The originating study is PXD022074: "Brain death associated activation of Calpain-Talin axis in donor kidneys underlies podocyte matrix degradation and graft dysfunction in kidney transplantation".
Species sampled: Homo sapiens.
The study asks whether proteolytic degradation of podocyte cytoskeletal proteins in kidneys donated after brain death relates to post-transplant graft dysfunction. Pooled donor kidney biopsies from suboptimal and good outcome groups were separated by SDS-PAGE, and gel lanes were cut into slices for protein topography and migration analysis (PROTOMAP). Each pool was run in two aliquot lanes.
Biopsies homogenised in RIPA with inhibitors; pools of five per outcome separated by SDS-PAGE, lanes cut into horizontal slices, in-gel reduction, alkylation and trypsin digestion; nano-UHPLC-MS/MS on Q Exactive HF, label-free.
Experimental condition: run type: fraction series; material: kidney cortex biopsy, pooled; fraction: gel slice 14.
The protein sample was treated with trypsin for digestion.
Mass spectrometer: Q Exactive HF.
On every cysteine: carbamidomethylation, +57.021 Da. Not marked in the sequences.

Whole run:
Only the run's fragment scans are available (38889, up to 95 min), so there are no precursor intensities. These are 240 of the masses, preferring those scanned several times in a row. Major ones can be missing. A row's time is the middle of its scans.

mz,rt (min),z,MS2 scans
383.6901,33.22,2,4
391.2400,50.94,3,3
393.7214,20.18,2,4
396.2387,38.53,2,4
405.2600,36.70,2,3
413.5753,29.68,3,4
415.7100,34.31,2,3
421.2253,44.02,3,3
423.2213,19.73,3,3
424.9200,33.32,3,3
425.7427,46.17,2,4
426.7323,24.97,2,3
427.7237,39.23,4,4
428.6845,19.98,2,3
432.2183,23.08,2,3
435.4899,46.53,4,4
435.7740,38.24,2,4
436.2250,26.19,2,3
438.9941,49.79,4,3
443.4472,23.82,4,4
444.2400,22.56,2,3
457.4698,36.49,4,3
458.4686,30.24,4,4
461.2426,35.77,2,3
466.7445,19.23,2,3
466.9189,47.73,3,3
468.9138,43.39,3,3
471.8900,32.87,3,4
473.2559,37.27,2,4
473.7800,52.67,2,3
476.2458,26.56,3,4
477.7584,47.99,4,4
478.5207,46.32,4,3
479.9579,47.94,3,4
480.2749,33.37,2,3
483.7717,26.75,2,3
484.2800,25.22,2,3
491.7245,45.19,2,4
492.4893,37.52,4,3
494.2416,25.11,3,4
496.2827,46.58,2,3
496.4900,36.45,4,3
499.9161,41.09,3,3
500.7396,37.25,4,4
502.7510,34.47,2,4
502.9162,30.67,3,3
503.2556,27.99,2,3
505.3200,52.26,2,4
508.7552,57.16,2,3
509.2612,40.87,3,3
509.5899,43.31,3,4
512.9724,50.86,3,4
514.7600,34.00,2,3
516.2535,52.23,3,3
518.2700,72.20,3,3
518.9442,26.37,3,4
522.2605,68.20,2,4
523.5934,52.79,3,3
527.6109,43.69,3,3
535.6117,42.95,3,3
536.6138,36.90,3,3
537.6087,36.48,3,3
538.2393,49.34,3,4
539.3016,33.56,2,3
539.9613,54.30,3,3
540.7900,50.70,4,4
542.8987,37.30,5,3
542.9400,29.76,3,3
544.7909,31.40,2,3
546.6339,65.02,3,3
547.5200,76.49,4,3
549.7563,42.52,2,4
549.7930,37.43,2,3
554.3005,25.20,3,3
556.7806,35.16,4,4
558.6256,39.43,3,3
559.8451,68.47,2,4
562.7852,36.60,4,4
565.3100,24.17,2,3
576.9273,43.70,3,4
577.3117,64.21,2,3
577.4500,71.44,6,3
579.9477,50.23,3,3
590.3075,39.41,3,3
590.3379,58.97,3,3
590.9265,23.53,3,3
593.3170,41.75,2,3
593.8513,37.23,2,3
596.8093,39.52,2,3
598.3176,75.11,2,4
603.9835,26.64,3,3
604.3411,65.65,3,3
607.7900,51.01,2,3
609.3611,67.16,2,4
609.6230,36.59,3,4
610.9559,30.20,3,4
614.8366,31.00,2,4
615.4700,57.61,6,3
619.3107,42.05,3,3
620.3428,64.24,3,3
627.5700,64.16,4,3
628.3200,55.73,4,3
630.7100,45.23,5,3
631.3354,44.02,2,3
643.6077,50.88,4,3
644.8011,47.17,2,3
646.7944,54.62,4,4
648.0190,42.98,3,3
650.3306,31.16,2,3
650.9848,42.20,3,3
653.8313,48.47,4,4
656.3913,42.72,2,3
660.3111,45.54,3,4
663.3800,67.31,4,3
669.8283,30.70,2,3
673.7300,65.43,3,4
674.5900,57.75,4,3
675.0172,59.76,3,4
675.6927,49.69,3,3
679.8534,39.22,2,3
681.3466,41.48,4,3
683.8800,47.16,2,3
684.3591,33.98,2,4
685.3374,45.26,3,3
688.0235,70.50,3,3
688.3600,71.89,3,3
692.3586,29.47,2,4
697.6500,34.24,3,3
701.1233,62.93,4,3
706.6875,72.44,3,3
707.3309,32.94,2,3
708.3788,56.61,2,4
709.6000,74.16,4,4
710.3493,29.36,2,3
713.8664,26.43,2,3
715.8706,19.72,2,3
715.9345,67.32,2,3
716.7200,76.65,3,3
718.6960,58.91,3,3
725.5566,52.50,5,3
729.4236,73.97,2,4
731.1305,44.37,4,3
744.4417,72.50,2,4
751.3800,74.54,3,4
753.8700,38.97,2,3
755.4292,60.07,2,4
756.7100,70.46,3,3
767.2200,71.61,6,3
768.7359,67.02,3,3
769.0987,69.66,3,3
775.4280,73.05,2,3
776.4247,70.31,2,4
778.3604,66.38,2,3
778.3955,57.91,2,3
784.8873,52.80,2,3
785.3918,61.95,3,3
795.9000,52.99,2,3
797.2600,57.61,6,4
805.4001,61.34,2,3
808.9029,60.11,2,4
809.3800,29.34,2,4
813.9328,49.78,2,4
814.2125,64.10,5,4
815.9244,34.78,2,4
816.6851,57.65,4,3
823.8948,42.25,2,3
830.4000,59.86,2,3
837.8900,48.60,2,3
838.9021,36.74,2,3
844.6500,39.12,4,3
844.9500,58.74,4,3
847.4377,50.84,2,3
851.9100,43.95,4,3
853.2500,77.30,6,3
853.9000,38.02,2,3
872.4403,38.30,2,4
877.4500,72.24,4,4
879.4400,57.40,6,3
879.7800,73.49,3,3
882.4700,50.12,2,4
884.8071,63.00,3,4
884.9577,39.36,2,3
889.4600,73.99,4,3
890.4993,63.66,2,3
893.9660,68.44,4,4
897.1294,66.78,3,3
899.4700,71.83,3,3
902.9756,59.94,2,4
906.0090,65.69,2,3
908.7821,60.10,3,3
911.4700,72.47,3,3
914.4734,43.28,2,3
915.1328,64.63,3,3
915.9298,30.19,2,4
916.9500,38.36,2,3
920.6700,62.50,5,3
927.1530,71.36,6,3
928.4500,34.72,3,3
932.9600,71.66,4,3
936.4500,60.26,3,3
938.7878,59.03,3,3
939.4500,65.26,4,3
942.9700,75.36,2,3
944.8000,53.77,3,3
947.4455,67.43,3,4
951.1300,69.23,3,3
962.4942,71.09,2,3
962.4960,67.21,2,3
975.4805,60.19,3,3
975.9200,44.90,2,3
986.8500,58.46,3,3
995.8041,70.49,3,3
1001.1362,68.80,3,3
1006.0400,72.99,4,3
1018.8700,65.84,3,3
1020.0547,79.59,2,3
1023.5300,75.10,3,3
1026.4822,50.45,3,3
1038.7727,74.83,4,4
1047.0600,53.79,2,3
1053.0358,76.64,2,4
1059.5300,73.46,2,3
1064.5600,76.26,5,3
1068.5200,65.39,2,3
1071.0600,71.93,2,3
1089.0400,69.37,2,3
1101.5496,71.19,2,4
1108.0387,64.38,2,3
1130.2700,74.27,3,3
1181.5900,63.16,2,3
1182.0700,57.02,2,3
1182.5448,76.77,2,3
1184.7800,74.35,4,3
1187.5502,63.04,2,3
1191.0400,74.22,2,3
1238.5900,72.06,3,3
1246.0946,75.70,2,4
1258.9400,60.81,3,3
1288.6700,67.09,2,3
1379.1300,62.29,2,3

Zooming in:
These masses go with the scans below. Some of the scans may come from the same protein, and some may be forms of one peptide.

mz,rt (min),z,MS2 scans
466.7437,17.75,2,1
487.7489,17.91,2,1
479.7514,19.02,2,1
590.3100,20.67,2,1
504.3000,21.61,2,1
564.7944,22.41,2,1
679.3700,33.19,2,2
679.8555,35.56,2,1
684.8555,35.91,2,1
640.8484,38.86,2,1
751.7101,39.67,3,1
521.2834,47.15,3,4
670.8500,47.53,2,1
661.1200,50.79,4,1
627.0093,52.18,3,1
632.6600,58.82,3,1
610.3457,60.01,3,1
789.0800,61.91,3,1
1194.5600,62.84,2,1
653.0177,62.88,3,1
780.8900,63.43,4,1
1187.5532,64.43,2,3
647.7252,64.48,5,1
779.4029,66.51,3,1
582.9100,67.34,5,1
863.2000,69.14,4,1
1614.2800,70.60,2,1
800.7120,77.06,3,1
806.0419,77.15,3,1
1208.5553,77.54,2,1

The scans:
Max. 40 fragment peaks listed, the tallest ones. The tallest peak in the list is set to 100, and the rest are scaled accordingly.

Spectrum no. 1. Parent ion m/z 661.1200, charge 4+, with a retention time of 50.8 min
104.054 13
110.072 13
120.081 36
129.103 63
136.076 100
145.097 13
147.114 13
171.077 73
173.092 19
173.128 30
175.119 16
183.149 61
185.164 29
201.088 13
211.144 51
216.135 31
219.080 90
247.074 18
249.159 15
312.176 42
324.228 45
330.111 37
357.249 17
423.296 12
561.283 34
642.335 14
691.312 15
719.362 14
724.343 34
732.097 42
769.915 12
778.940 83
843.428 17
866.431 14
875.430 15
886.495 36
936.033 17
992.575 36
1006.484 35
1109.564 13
Interpretation: DMTVPILVSKPPVFTGKDKTEPIK as its M+1 isotope
Est. probability: 0.90
Peak identities: 219.080 a2+; 778.940 y14++; 129.103 y1-H2O+; 324.228 internal PIL; 732.097 y20+++; 330.111 b3-H2O+; 120.081 immonium F; 992.575 y18++; 886.495 y16++; 247.074 b2+; 357.249 y3+; 936.033 y17++; 104.054 immonium M; 147.114 y1+; 423.296 internal VPIL

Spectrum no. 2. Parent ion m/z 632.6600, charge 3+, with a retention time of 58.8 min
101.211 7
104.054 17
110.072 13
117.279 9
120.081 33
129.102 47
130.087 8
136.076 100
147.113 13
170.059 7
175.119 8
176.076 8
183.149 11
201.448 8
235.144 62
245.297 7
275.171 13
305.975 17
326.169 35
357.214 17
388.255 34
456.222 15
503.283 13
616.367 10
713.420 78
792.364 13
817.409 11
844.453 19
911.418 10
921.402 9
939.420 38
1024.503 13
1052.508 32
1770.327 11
Interpretation: YVEERDFIMPLDLGAK
Est. probability: 0.99
Peak identities: 136.076 immonium Y; 713.420 y7+; 235.144 a2+; 129.102 y1-H2O+; 939.420 b7+; 326.169 internal PLD; 388.255 y4+; 120.081 immonium F; 1052.508 b8+; 844.453 y8+; 357.214 y7++; 104.054 immonium M; 275.171 y3+; 1024.503 a8+; 503.283 y5+; 147.113 y1+; 817.409 y14++; 616.367 y6+; 921.402 b7-H2O+; 130.087 y1-NH3+

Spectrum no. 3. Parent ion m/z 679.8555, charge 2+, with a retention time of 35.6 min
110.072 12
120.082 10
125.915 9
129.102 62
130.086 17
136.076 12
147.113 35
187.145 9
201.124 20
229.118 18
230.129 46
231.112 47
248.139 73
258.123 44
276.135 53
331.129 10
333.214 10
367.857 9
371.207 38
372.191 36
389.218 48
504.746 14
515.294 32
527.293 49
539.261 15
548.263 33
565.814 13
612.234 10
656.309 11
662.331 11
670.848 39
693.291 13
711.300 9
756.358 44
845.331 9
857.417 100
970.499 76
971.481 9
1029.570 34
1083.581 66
Interpretation: QFLLTNN[Deamidated]GHSVK
Est. probability: 0.95
Peak identities: 857.417 y8+; 970.499 y9+; 248.139 a2+; 1083.581 y10+; 129.102 y1-H2O+; 276.135 b2+; 527.293 y5+; 389.218 b3+; 756.358 y7+; 258.123 b2-H2O+; 670.848 p-H2O++; 371.207 b3-H2O+; 372.191 b3-NH3+; 147.113 y1+; 548.263 b10-H2O++; 130.086 y1-NH3+; 504.746 b9-H2O++; 110.072 immonium H; 333.214 y3+; 120.082 immonium F

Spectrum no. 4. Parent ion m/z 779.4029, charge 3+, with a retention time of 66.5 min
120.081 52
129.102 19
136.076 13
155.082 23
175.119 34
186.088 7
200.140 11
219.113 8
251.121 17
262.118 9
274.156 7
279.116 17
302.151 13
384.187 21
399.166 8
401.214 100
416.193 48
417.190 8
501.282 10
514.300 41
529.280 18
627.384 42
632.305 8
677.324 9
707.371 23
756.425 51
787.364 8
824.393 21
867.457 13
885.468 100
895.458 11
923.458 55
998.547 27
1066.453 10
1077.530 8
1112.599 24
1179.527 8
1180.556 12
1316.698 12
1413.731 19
Interpretation: YKGQEAFVPGFNIEELLPER
Est. probability: 0.98
Peak identities: 401.214 y3+; 885.468 y7+; 923.458 b8+; 120.081 immonium F; 756.425 y6+; 416.193 internal PGFN; 627.384 y5+; 514.300 y4+; 175.119 y1+; 998.547 y8+; 1112.599 y9+; 155.082 internal PG; 707.371 y12++; 824.393 b7+; 384.187 y3-NH3+; 1413.731 y12+; 529.280 internal PGFNI; 302.151 internal PGF; 136.076 immonium Y; 867.457 y7-H2O+; 1316.698 y11+; 677.324 b6+; 262.118 internal FN; 219.113 internal AF; 1077.530 b10+; 274.156 b2-H2O+; 186.088 internal GQ

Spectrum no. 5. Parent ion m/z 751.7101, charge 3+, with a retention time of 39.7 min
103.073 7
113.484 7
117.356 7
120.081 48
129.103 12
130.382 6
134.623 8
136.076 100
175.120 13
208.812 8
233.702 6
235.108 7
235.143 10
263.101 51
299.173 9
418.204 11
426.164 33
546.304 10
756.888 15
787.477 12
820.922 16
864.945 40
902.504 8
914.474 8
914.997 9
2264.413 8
Interpretation: FDYVAQQEQELDIKKNER
Est. probability: 0.90
Peak identities: 136.076 immonium Y; 263.101 b2+; 120.081 immonium F; 864.945 y14++; 426.164 b3+; 820.922 y13-NH3++; 756.888 y12-NH3++; 175.120 y1+; 787.477 y6+; 418.204 y3+; 546.304 y4+; 299.173 internal VAQ; 902.504 y7+; 914.474 y15++; 235.108 a2+

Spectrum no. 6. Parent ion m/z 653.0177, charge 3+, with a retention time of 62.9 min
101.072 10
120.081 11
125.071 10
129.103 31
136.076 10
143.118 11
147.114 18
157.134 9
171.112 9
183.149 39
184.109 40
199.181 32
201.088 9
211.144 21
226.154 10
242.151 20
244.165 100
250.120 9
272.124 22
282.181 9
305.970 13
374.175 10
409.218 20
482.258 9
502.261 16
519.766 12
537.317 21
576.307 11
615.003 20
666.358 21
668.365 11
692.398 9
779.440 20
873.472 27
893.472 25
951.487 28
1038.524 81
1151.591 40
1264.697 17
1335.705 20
Interpretation: NPPLAEALLSGDLEKFSR
Est. probability: 0.99
Peak identities: 1038.524 y9+; 184.109 a2+; 1151.591 y10+; 183.149 internal PL-CO; 951.487 y8+; 873.472 y16++; 272.124 internal AEA; 211.144 internal PL; 537.317 y4+; 666.358 y5+; 1335.705 y12+; 779.440 y6+; 409.218 y3+; 615.003 y17+++; 1264.697 y11+; 519.766 y9++; 668.365 y12++; 576.307 y10++; 120.081 immonium F; 201.088 internal AE; 282.181 internal PLA; 482.258 internal PLAEA

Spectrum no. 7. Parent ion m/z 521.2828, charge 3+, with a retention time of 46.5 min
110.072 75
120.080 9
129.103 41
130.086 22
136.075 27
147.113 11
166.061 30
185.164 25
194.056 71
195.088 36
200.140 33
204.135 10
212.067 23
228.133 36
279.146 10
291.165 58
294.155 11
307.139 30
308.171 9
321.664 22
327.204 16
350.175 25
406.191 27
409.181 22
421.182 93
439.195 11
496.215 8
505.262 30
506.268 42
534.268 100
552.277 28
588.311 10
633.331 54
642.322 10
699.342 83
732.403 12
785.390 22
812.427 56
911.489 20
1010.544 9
Interpretation: KPQTPPTVTN[Deamidated]HVGGK
Est. probability: 0.70
Peak identities: 110.072 immonium H; 812.427 y8+; 129.103 y1-H2O+; 228.133 b4++; 130.086 y1-NH3+; 732.403 b7-H2O+; 147.113 y1+; 204.135 y2+

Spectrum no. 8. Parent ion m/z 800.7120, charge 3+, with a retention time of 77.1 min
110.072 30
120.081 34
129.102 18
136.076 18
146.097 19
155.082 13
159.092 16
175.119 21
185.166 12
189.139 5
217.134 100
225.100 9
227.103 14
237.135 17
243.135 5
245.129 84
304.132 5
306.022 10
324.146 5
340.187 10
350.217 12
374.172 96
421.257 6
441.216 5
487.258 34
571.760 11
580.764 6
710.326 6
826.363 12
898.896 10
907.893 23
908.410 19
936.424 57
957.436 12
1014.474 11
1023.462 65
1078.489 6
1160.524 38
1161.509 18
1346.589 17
Interpretation: [Delta:H(2)C(2)]-FAELVYTGFWHSPECEFVR
Est. probability: 0.85
Peak identities: 217.134 a2+; 374.172 b3+; 245.129 b2+; 1023.462 y8+; 936.424 y7+; 1160.524 y9+; 120.081 immonium F; 487.258 b4+; 110.072 immonium H; 907.893 y14++; 175.119 y1+; 146.097 a1+; 136.076 immonium Y; 1346.589 y10+; 159.092 immonium W; 227.103 internal PE; 957.436 y15++; 826.363 y13++; 571.760 y9-H2O++; 898.896 y14-H2O++; 225.100 internal HS; 580.764 y9++; 710.326 y5+; 1078.489 y17++; 421.257 y3+; 324.146 internal WH; 243.135 internal EL

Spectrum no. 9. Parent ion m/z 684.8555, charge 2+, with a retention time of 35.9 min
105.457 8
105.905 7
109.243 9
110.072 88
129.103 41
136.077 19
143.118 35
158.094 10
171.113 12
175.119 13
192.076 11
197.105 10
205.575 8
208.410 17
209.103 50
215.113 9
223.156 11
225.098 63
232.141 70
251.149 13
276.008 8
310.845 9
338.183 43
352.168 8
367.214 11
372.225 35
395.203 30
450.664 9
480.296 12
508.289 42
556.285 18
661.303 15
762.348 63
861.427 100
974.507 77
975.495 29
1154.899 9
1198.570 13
Interpretation: AVSHLVTWQDGR
Est. probability: 0.99
Peak identities: 861.427 y7+; 110.072 immonium H; 974.507 y8+; 232.141 y2+; 225.098 internal SH; 762.348 y6+; 338.183 internal SHL; 508.289 b5+; 143.118 a2+; 395.203 b4+; 556.285 y9++; 661.303 y5+; 175.119 y1+; 251.149 internal HL; 480.296 a5+; 171.113 b2+; 223.156 internal HL-CO; 158.094 y1-NH3+; 197.105 internal SH-CO; 215.113 y2-NH3+

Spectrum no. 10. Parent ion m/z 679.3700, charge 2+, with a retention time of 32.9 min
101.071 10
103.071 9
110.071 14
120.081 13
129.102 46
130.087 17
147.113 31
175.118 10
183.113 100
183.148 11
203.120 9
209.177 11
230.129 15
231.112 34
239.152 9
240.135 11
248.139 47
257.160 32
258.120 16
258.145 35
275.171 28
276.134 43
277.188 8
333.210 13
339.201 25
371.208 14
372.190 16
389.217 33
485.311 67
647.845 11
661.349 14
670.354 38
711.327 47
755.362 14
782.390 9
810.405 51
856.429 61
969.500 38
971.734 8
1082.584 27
Against scan 3, this peptide measures about 0.97 Da lighter. The peaks in common include that scan's b2+, b3+, y1+ and y3+. Moved by the same mass: that scan's y8+ to 856.429.
Interpretation: QFLLTNNGHSVK
Est. probability: 0.90
Peak identities: 856.429 y8+; 248.139 a2+; 129.102 y1-H2O+; 276.134 b2+; 670.354 p-H2O++; 969.500 y9+; 389.217 b3+; 147.113 y1+; 1082.584 y10+; 130.087 y1-NH3+; 258.120 b2-H2O+; 372.190 b3-NH3+; 110.071 immonium H; 371.208 b3-H2O+; 333.210 y3+; 120.081 immonium F; 101.071 a1+

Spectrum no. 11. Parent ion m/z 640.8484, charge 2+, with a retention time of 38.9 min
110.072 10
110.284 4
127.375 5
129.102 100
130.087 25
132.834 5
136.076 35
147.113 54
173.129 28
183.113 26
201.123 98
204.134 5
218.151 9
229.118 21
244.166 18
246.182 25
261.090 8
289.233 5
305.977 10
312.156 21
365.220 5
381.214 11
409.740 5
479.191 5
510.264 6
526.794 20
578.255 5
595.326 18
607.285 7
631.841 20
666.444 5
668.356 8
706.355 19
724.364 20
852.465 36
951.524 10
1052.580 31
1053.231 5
Interpretation: EVTVKEWYVK
Est. probability: 0.99
Peak identities: 129.102 y1-H2O+; 201.123 a2+; 147.113 y1+; 852.465 y6+; 136.076 immonium Y; 1052.580 y8+; 130.087 y1-NH3+; 246.182 y2+; 312.156 b3-H2O+; 229.118 b2+; 526.794 y8++; 631.841 p-H2O++; 724.364 y5+; 706.355 y5-H2O+; 595.326 y4+; 951.524 y7+; 668.356 b6-H2O+; 607.285 internal KEWY; 479.191 internal EWY

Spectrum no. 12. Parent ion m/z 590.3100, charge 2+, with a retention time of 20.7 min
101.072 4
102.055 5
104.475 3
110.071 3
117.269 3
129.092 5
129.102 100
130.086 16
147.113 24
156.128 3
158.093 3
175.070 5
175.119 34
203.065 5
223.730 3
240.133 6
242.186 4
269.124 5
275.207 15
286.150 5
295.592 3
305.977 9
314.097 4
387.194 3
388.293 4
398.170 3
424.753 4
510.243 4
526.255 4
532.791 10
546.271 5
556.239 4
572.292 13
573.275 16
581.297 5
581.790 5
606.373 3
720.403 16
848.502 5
Interpretation: DSEKNMSIKK
Est. probability: 0.90
Peak identities: 129.102 y1-H2O+; 147.113 y1+; 720.403 y6+; 130.086 y1-NH3+; 275.207 y2+; 532.791 y9++; 581.790 p-NH3++; 848.502 y7+; 102.055 immonium E; 203.065 b2+; 175.070 a2+; 581.297 p-H2O++; 314.097 b3-H2O+; 424.753 y7++; 388.293 y3+; 556.239 b5-H2O+; 606.373 y5+

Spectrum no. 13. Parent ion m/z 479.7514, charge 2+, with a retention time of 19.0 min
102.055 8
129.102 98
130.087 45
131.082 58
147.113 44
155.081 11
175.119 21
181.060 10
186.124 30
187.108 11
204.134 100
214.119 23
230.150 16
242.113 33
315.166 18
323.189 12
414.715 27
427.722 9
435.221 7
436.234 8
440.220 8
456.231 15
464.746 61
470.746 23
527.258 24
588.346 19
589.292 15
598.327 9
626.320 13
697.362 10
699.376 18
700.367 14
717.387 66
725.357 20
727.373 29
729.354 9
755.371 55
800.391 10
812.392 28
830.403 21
Interpretation: [Delta:H(2)C(2)]-SQERVEGK
Est. probability: 0.80
Peak identities: 204.134 y2+; 129.102 y1-H2O+; 717.387 y6+; 755.371 b6+; 130.087 y1-NH3+; 147.113 y1+; 242.113 b2+; 186.124 y2-H2O+; 727.373 a6+; 812.392 b7+; 414.715 y7-NH3++; 527.258 b4+; 214.119 a2+; 470.746 p-H2O++; 588.346 y5+; 315.166 y3-H2O+; 699.376 y6-H2O+; 700.367 y6-NH3+; 626.320 b5+; 187.108 y2-NH3+; 598.327 a5+; 102.055 immonium E

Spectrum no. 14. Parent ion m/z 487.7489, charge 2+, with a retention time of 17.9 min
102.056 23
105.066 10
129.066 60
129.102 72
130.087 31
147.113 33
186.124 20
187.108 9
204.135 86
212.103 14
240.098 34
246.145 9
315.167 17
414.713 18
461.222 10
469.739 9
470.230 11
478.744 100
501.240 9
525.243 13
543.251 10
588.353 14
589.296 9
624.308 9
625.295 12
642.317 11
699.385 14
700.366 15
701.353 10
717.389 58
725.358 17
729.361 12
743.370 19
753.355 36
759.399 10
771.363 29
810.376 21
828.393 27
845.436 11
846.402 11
Interpretation: [Acetyl]-SQERVEGK
Est. probability: 0.90
Peak identities: 478.744 p-H2O++; 204.135 y2+; 129.102 y1-H2O+; 717.389 y6+; 753.355 b6-H2O+; 240.098 b2-H2O+; 147.113 y1+; 130.087 y1-NH3+; 771.363 b6+; 828.393 b7+; 102.056 a1+; 810.376 b7-H2O+; 186.124 y2-H2O+; 743.370 a6+; 414.713 y7-NH3++; 315.167 y3-H2O+; 700.366 y6-NH3+; 699.385 y6-H2O+; 588.353 y5+; 525.243 b4-H2O+; 625.295 b5-NH3+; 845.436 y7+; 642.317 b5+; 543.251 b4+; 187.108 y2-NH3+; 624.308 b5-H2O+

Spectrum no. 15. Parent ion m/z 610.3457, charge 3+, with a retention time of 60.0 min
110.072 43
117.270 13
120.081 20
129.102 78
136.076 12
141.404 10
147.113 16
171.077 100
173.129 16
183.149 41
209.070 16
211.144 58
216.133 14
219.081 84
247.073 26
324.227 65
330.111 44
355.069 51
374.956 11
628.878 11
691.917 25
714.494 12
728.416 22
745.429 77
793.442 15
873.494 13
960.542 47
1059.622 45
Interpretation: DMTVPILVSKPPVFTGK
Est. probability: 0.90
Peak identities: 219.081 a2+; 129.102 y1-H2O+; 745.429 y7+; 324.227 internal PIL; 960.542 y9+; 1059.622 y10+; 330.111 b3-H2O+; 247.073 b2+; 691.917 y13++; 120.081 immonium F; 147.113 y1+

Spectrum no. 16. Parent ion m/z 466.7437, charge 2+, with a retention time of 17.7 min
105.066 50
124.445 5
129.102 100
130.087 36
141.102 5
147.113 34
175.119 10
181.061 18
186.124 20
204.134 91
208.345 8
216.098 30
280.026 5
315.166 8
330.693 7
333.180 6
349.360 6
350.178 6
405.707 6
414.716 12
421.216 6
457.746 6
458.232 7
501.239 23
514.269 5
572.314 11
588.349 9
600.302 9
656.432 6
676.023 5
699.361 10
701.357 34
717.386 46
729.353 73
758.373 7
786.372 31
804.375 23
Against scan 14, the neutral mass is about 42.01 Da lighter. The peaks in common include that scan's y1+, y2+, y5+ and y6+. Shifted by that mass: that scan's b4+ to 501.239, b5+ to 600.302, b6+ to 729.353, b7+ to 786.372.
Interpretation: SQERVEGK
Est. probability: 0.99
Peak identities: 129.102 y1-H2O+; 204.134 y2+; 729.353 b6+; 717.386 y6+; 130.087 y1-NH3+; 147.113 y1+; 701.357 a6+; 786.372 b7+; 216.098 b2+; 501.239 b4+; 186.124 y2-H2O+; 414.716 y7-NH3++; 572.314 a5+; 588.349 y5+; 600.302 b5+; 315.166 y3-H2O+; 458.232 p-NH3++; 457.746 p-H2O++; 333.180 y3+

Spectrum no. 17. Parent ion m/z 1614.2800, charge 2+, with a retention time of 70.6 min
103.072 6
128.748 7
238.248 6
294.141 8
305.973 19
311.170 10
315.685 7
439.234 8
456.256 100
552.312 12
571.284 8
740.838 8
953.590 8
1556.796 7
Interpretation: NPVQISQEQLLALETALYCTHMDDPSPR as its M+1 isotope
Est. probability: 0.55
Peak identities: 456.256 y4+; 552.312 b5+; 311.170 b3+; 294.141 b3-NH3+; 571.284 y5+; 439.234 b4+

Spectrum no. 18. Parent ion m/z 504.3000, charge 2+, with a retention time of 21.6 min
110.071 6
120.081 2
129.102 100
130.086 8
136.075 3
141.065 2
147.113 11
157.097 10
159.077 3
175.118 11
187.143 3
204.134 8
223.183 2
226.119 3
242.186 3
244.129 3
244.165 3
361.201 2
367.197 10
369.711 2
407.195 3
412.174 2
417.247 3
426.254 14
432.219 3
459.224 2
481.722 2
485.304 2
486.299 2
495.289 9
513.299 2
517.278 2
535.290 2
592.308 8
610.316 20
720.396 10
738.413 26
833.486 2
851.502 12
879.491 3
Interpretation: GVIKDKYGK
Est. probability: 0.99
Peak identities: 129.102 a2+; 738.413 y6+; 610.316 y5+; 426.254 y7++; 851.502 y7+; 147.113 y1+; 157.097 b2+; 367.197 y3+; 720.396 y6-H2O+; 495.289 y4+; 204.134 y2+; 130.086 y1-NH3+; 592.308 y5-H2O+; 244.129 internal KD; 417.247 y7-H2O++; 136.075 immonium Y; 407.195 internal DKY; 242.186 a3+; 833.486 y7-H2O+; 513.299 b5+; 535.290 internal KDKY; 369.711 y6++; 485.304 a5+; 361.201 y6-NH3++

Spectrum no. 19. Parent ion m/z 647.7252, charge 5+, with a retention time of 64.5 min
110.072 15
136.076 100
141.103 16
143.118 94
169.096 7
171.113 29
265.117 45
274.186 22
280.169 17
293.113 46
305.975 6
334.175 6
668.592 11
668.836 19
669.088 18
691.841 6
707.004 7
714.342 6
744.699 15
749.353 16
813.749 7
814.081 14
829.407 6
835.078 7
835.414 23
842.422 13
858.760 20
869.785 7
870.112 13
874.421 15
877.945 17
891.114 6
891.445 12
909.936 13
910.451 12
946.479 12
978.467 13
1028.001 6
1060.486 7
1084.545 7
Interpretation: GIYETPAGTILYHAHLDIEAFTM[Oxidation]DREVR
Est. probability: 0.99
Peak identities: 136.076 immonium Y; 143.118 a2+; 293.113 internal YE; 265.117 internal YE-CO; 171.113 b2+; 274.186 y2+; 858.760 y22+++; 280.169 y4++; 877.945 y15-CH4SO++; 749.353 y12++; 141.103 internal PA-CO; 744.699 y18+++; 110.072 immonium H; 874.421 y14++; 978.467 y16++; 842.422 y14-CH4SO++; 909.936 y15++; 891.445 y23+++ iso1; 707.004 y17+++; 835.078 y21+++; 169.096 internal PA; 891.114 y23+++; 714.342 b7-H2O+; 334.175 b3+; 691.841 y11++

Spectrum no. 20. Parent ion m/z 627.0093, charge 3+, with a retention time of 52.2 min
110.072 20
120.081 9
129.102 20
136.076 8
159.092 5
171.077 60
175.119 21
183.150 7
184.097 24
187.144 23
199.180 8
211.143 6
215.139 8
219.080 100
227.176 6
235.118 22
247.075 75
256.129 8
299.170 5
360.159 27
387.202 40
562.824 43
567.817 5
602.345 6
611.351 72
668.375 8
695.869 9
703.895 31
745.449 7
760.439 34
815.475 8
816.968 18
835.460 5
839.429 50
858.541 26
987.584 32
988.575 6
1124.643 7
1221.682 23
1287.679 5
Interpretation: DMLLANPHELSLLKER
Est. probability: 0.99
Peak identities: 219.080 a2+; 247.075 b2+; 611.351 y10++; 562.824 y9++; 760.439 y13++; 987.584 y8+; 703.895 y12++; 360.159 b3+; 858.541 y7+; 235.118 internal PH; 175.119 y1+; 110.072 immonium H; 199.180 internal LL-CO; 668.375 y11++; 1124.643 y9+; 227.176 internal LL; 602.345 y10-H2O++; 299.170 internal LAN

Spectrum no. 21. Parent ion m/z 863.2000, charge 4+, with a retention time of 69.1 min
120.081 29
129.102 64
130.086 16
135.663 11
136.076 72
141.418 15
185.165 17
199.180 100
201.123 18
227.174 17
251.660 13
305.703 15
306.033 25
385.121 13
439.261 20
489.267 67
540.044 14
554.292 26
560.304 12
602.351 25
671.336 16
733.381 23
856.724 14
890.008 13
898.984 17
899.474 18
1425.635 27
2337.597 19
Interpretation: ILPNKVDPLVSLM[Oxidation]MVEKVPDSTYEMIGGLDK as its M+2 isotope
Est. probability: 0.25
Other possibilities: ILPNKVDPLVSLMM[Oxidation]VEKVPDSTYEMIGGLDK as its M+2 isotope - 0.25; ILPN[Deamidated]KVDPLVSLM[Oxidation]MVEKVPDSTYEMIGGLDK as its M+1 isotope - 0.05
Peak identities under the best match: 199.180 a2+; 136.076 immonium Y; 489.267 y5+; 129.102 y1-H2O+; 1425.635 y13+; 554.292 internal PNKVD; 602.351 y6+; 733.381 y7+; 439.261 b8++; 201.123 internal SL; 227.174 b2+; 671.336 y18+++; 130.086 y1-NH3+

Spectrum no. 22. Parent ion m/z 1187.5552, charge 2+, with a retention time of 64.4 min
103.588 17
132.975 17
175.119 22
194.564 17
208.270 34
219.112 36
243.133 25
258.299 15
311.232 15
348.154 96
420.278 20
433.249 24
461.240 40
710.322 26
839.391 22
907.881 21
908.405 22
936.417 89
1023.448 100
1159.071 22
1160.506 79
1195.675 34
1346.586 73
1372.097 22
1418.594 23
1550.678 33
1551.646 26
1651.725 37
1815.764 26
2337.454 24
Relative to scan 8, this peptide measures about 26.02 Da lighter. Shared peaks include that scan's y1+, y5+, y7+, y8+, y9+ and y10+. Moved by the same mass: that scan's b2+ to 219.112, b3+ to 348.154, b4+ to 461.240.
Interpretation: FAELVYTGFWHSPECEFVR
Est. probability: 0.99
Peak identities: 1023.448 y8+; 348.154 b3+; 936.417 y7+; 1160.506 y9+; 1346.586 y10+; 461.240 b4+; 1651.725 y13+; 219.112 b2+; 1550.678 y12+; 710.322 y5+; 243.133 internal EL; 175.119 y1+

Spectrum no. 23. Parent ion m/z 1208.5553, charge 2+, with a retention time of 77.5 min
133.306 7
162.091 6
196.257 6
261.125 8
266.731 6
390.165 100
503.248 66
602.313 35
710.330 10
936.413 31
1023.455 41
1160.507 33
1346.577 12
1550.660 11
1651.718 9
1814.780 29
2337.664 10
Against scan 22, the neutral mass is about 42.00 Da heavier. Recurring here: that scan's y5+, y7+, y8+, y9+, y10+, y12+ and y13+. Shifted by that mass: scan 22's b4+ to 503.248.
Interpretation: [Acetyl]-FAELVYTGFWHSPECEFVR
Est. probability: 0.90
Peak identities: 390.165 b3+; 503.248 b4+; 1023.455 y8+; 602.313 b5+; 1160.507 y9+; 936.413 y7+; 1814.780 y14+; 1346.577 y10+; 1550.660 y12+; 710.330 y5+; 1651.718 y13+; 261.125 b2+; 162.091 a1+

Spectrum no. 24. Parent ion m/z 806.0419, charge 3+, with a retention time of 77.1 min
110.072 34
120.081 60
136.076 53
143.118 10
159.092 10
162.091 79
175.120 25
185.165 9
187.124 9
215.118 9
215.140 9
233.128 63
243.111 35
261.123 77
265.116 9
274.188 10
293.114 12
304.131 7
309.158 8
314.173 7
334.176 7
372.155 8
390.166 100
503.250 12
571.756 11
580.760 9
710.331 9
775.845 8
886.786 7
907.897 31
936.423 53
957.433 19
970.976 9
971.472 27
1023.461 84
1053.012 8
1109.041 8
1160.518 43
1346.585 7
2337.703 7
Same neutral mass as scan 23, at another charge and at about the same time. The peaks in common include scan 23's b2+, b3+, b4+, y5+, y7+, y8+, y9+ and y10+.
Interpretation: [Acetyl]-FAELVYTGFWHSPECEFVR
Est. probability: 0.75
Peak identities: 390.166 b3+; 1023.461 y8+; 162.091 a1+; 261.123 b2+; 233.128 a2+; 120.081 immonium F; 136.076 immonium Y; 936.423 y7+; 1160.518 y9+; 243.111 b2-H2O+; 110.072 immonium H; 907.897 y14++; 175.120 y1+; 957.433 y15++; 503.250 b4+; 571.756 y9-H2O++; 274.188 y2+; 159.092 immonium W; 580.760 y9++; 710.331 y5+; 265.116 internal YT; 775.845 y12++; 372.155 b3-H2O+; 314.173 internal AEL; 1346.585 y10+

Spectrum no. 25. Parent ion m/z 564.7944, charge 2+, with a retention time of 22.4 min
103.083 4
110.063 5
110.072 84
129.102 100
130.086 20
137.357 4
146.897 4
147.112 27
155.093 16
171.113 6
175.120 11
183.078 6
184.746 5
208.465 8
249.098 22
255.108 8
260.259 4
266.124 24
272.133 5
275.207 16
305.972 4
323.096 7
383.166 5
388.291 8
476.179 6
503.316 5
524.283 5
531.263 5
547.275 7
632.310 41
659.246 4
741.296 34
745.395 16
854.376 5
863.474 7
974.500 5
Interpretation: HQCSIDLKK
Est. probability: 0.99
Peak identities: 129.102 y1-H2O+; 110.072 immonium H; 741.296 b6+; 147.112 y1+; 266.124 b2+; 249.098 b2-NH3+; 130.086 y1-NH3+; 275.207 y2+; 388.291 y3+; 476.179 internal CSID; 854.376 b7+; 974.500 y8-NH3+; 503.316 y4+

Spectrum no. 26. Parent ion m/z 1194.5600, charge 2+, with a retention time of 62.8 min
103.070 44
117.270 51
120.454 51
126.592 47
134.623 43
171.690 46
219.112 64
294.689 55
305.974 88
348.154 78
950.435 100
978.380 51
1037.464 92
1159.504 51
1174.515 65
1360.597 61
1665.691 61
Interpretation: FAELVYTGFWHSPE[Methyl]CEFVR
Est. probability: 0.20
Other possibilities: FAELVYTGFWHSPECE[Methyl]FVR - 0.20
Peak identities under the best match: 950.435 y7+; 1037.464 y8+; 348.154 b3+; 1174.515 y9+; 219.112 b2+; 1360.597 y10+

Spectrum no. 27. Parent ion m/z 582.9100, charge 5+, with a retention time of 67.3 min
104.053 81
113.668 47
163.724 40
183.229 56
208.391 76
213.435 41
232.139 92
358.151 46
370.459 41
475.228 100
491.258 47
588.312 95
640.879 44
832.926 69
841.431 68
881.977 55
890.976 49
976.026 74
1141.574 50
Interpretation: SRPHDNIVISPHGIASVLGMLQLGADGR
Est. probability: 0.60
Peak identities: 475.228 y5+; 588.312 y6+; 232.139 y2+; 104.053 immonium M; 976.026 b19++; 832.926 b16-NH3++; 841.431 b16++; 881.977 b17-H2O++; 890.976 b17++

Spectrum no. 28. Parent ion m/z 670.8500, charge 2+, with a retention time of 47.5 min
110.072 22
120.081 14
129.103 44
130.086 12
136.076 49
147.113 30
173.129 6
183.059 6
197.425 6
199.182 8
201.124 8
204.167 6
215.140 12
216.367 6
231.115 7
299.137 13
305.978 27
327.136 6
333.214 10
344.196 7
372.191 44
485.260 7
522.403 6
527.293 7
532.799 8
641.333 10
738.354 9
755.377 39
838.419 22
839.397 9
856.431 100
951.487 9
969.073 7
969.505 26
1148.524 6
Compared with scan 10, the neutral mass is about 17.04 Da lighter. Recurring here: that scan's y1+, y3+, y8+ and y9+.
Interpretation: [Gln->pyro-Glu]-QFLLTNNGHSVK
Est. probability: 0.99
Peak identities: 856.431 y8+; 372.191 b3+; 129.103 y1-H2O+; 755.377 y7+; 147.113 y1+; 969.505 y9+; 110.072 immonium H; 838.419 y8-H2O+; 120.081 immonium F; 130.086 y1-NH3+; 215.140 internal LT; 333.214 y3+; 641.333 y6+; 839.397 y8-NH3+; 738.354 y7-NH3+; 951.487 y9-H2O+; 532.799 y10-H2O++; 527.293 y5+; 344.196 a3+; 485.260 y9++; 231.115 a2+

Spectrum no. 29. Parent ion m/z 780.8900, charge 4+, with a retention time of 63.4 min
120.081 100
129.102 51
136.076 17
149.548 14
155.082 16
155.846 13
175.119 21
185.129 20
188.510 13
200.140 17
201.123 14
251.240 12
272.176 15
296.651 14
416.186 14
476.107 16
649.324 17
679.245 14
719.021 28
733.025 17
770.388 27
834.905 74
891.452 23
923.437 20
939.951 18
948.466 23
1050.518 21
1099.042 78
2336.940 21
Interpretation: YKGQEAFVPGFNIEELLPERTAEYYR as its M+1 isotope
Est. probability: 0.75
Other possibilities: YKGQ[Deamidated]EAFVPGFNIEELLPERTAEYYR - 0.15
Peak identities under the best match: 120.081 immonium F; 1099.042 y18++; 834.905 y13++; 770.388 y12++; 948.466 y15++; 891.452 y14++; 175.119 y1+; 1050.518 y17++; 939.951 y15-NH3++; 649.324 y10++; 136.076 immonium Y; 733.025 y18+++

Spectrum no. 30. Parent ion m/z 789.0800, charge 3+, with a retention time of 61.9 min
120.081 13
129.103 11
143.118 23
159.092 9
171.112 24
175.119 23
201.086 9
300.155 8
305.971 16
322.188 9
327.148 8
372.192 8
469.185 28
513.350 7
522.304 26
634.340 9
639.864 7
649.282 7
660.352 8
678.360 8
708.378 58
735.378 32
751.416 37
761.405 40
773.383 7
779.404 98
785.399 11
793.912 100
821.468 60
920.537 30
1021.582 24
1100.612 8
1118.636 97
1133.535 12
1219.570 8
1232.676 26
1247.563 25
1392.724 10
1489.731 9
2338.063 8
Interpretation: YRGSLTTPPCNPTVLWTVFR
Est. probability: 0.90
Peak identities: 793.912 y13++; 779.404 b7+; 1118.636 y9+; 821.468 y6+; 708.378 y5+; 761.405 b7-H2O+; 920.537 y7+; 469.185 internal PPCN; 1232.676 y10+; 522.304 y4+; 1021.582 y8+; 175.119 y1+; 120.081 immonium F; 1133.535 b10+; 785.399 y13-NH3++; 1392.724 y11+; 322.188 y2+; 159.092 immonium W; 300.155 internal TTP; 1100.612 y9-H2O+; 678.360 b6+; 660.352 b6-H2O+

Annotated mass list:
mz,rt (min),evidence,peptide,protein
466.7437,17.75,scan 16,SQERVEGK,ASS1
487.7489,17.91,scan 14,[Acetyl]-SQERVEGK,ASS1
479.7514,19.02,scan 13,[Delta:H(2)C(2)]-SQERVEGK (uncertain),"ASS1, if the peptide is right"
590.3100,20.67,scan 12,DSEKNMSIKK,PSMC5
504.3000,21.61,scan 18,GVIKDKYGK,ENO2
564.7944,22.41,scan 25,HQCSIDLKK,DDI2 (or a close relative)
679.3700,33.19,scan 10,QFLLTNNGHSVK,CA12
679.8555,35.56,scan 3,QFLLTNN[Deamidated]GHSVK,CA12
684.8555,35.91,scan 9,AVSHLVTWQDGR,SHPK
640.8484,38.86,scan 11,EVTVKEWYVK,DBT
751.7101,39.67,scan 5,FDYVAQQEQELDIKKNER,NCK1
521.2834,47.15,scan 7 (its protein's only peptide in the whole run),KPQTPPTVTN[Deamidated]HVGGK (uncertain),"INTS6L, if the peptide is right (rests on one peptide)"
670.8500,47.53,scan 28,[Gln->pyro-Glu]-QFLLTNNGHSVK,CA12
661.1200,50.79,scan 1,DMTVPILVSKPPVFTGKDKTEPIK as its M+1 isotope,DBT
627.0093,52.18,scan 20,DMLLANPHELSLLKER,DDI2
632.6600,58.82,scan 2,YVEERDFIMPLDLGAK,D2HGDH
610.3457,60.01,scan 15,DMTVPILVSKPPVFTGK,DBT
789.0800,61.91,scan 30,YRGSLTTPPCNPTVLWTVFR,CA12
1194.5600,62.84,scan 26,FAELVYTGFWHSPE[Methyl]CEFVR (only a guess),"ASS1, if the peptide is right"
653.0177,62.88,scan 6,NPPLAEALLSGDLEKFSR,DDI2
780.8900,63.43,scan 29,YKGQEAFVPGFNIEELLPERTAEYYR as its M+1 isotope (uncertain),CA12
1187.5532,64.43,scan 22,FAELVYTGFWHSPECEFVR,ASS1
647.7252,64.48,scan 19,GIYETPAGTILYHAHLDIEAFTM[Oxidation]DREVR,ASS1
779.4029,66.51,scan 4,YKGQEAFVPGFNIEELLPER,CA12
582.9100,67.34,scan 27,SRPHDNIVISPHGIASVLGMLQLGADGR (uncertain),"SERPINE2, if the peptide is right"
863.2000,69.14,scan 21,ILPNKVDPLVSLM[Oxidation]MVEKVPDSTYEMIGGLDK as its M+2 isotope (only a guess),"PSMC5, if the peptide is right"
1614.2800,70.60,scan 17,NPVQISQEQLLALETALYCTHMDDPSPR as its M+1 isotope (uncertain),"CA12, if the peptide is right"
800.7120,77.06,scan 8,[Delta:H(2)C(2)]-FAELVYTGFWHSPECEFVR,ASS1
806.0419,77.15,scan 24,[Acetyl]-FAELVYTGFWHSPECEFVR (uncertain),"ASS1, if the peptide is right"
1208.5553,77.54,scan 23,[Acetyl]-FAELVYTGFWHSPECEFVR,ASS1

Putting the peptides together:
- Scans 1, 11 and 15: 3 peptides of Lipoamide acyltransferase component of branched-chain alpha-keto acid dehydrogenase complex, mitochondrial (DBT, P11182). These scans cover residues 78-87 and 234-257 of its 482 residues.
- Scans 3, 4, 10, 28, 29 and 30: 4 peptides of Carbonic anhydrase 12 (CA12, O43570). These scans cover residues 86-97 and 195-240 of its 354 residues. Scan 17 may belong here too.
- Scans 6, 20 and 25: 3 peptides of Protein DDI1 homolog 2 (DDI2, Q5TDH0). These scans cover residues 140-173 and 330-338 of its 399 residues. 1 of the peptides could also come from a close relative.
- Scans 8, 14, 16, 19, 22 and 23: 3 peptides of Argininosuccinate synthase (ASS1, P00966). These scans cover residues 280-307, 317-335 and 341-348 of its 412 residues. Scans 13, 24 and 26 may belong here too.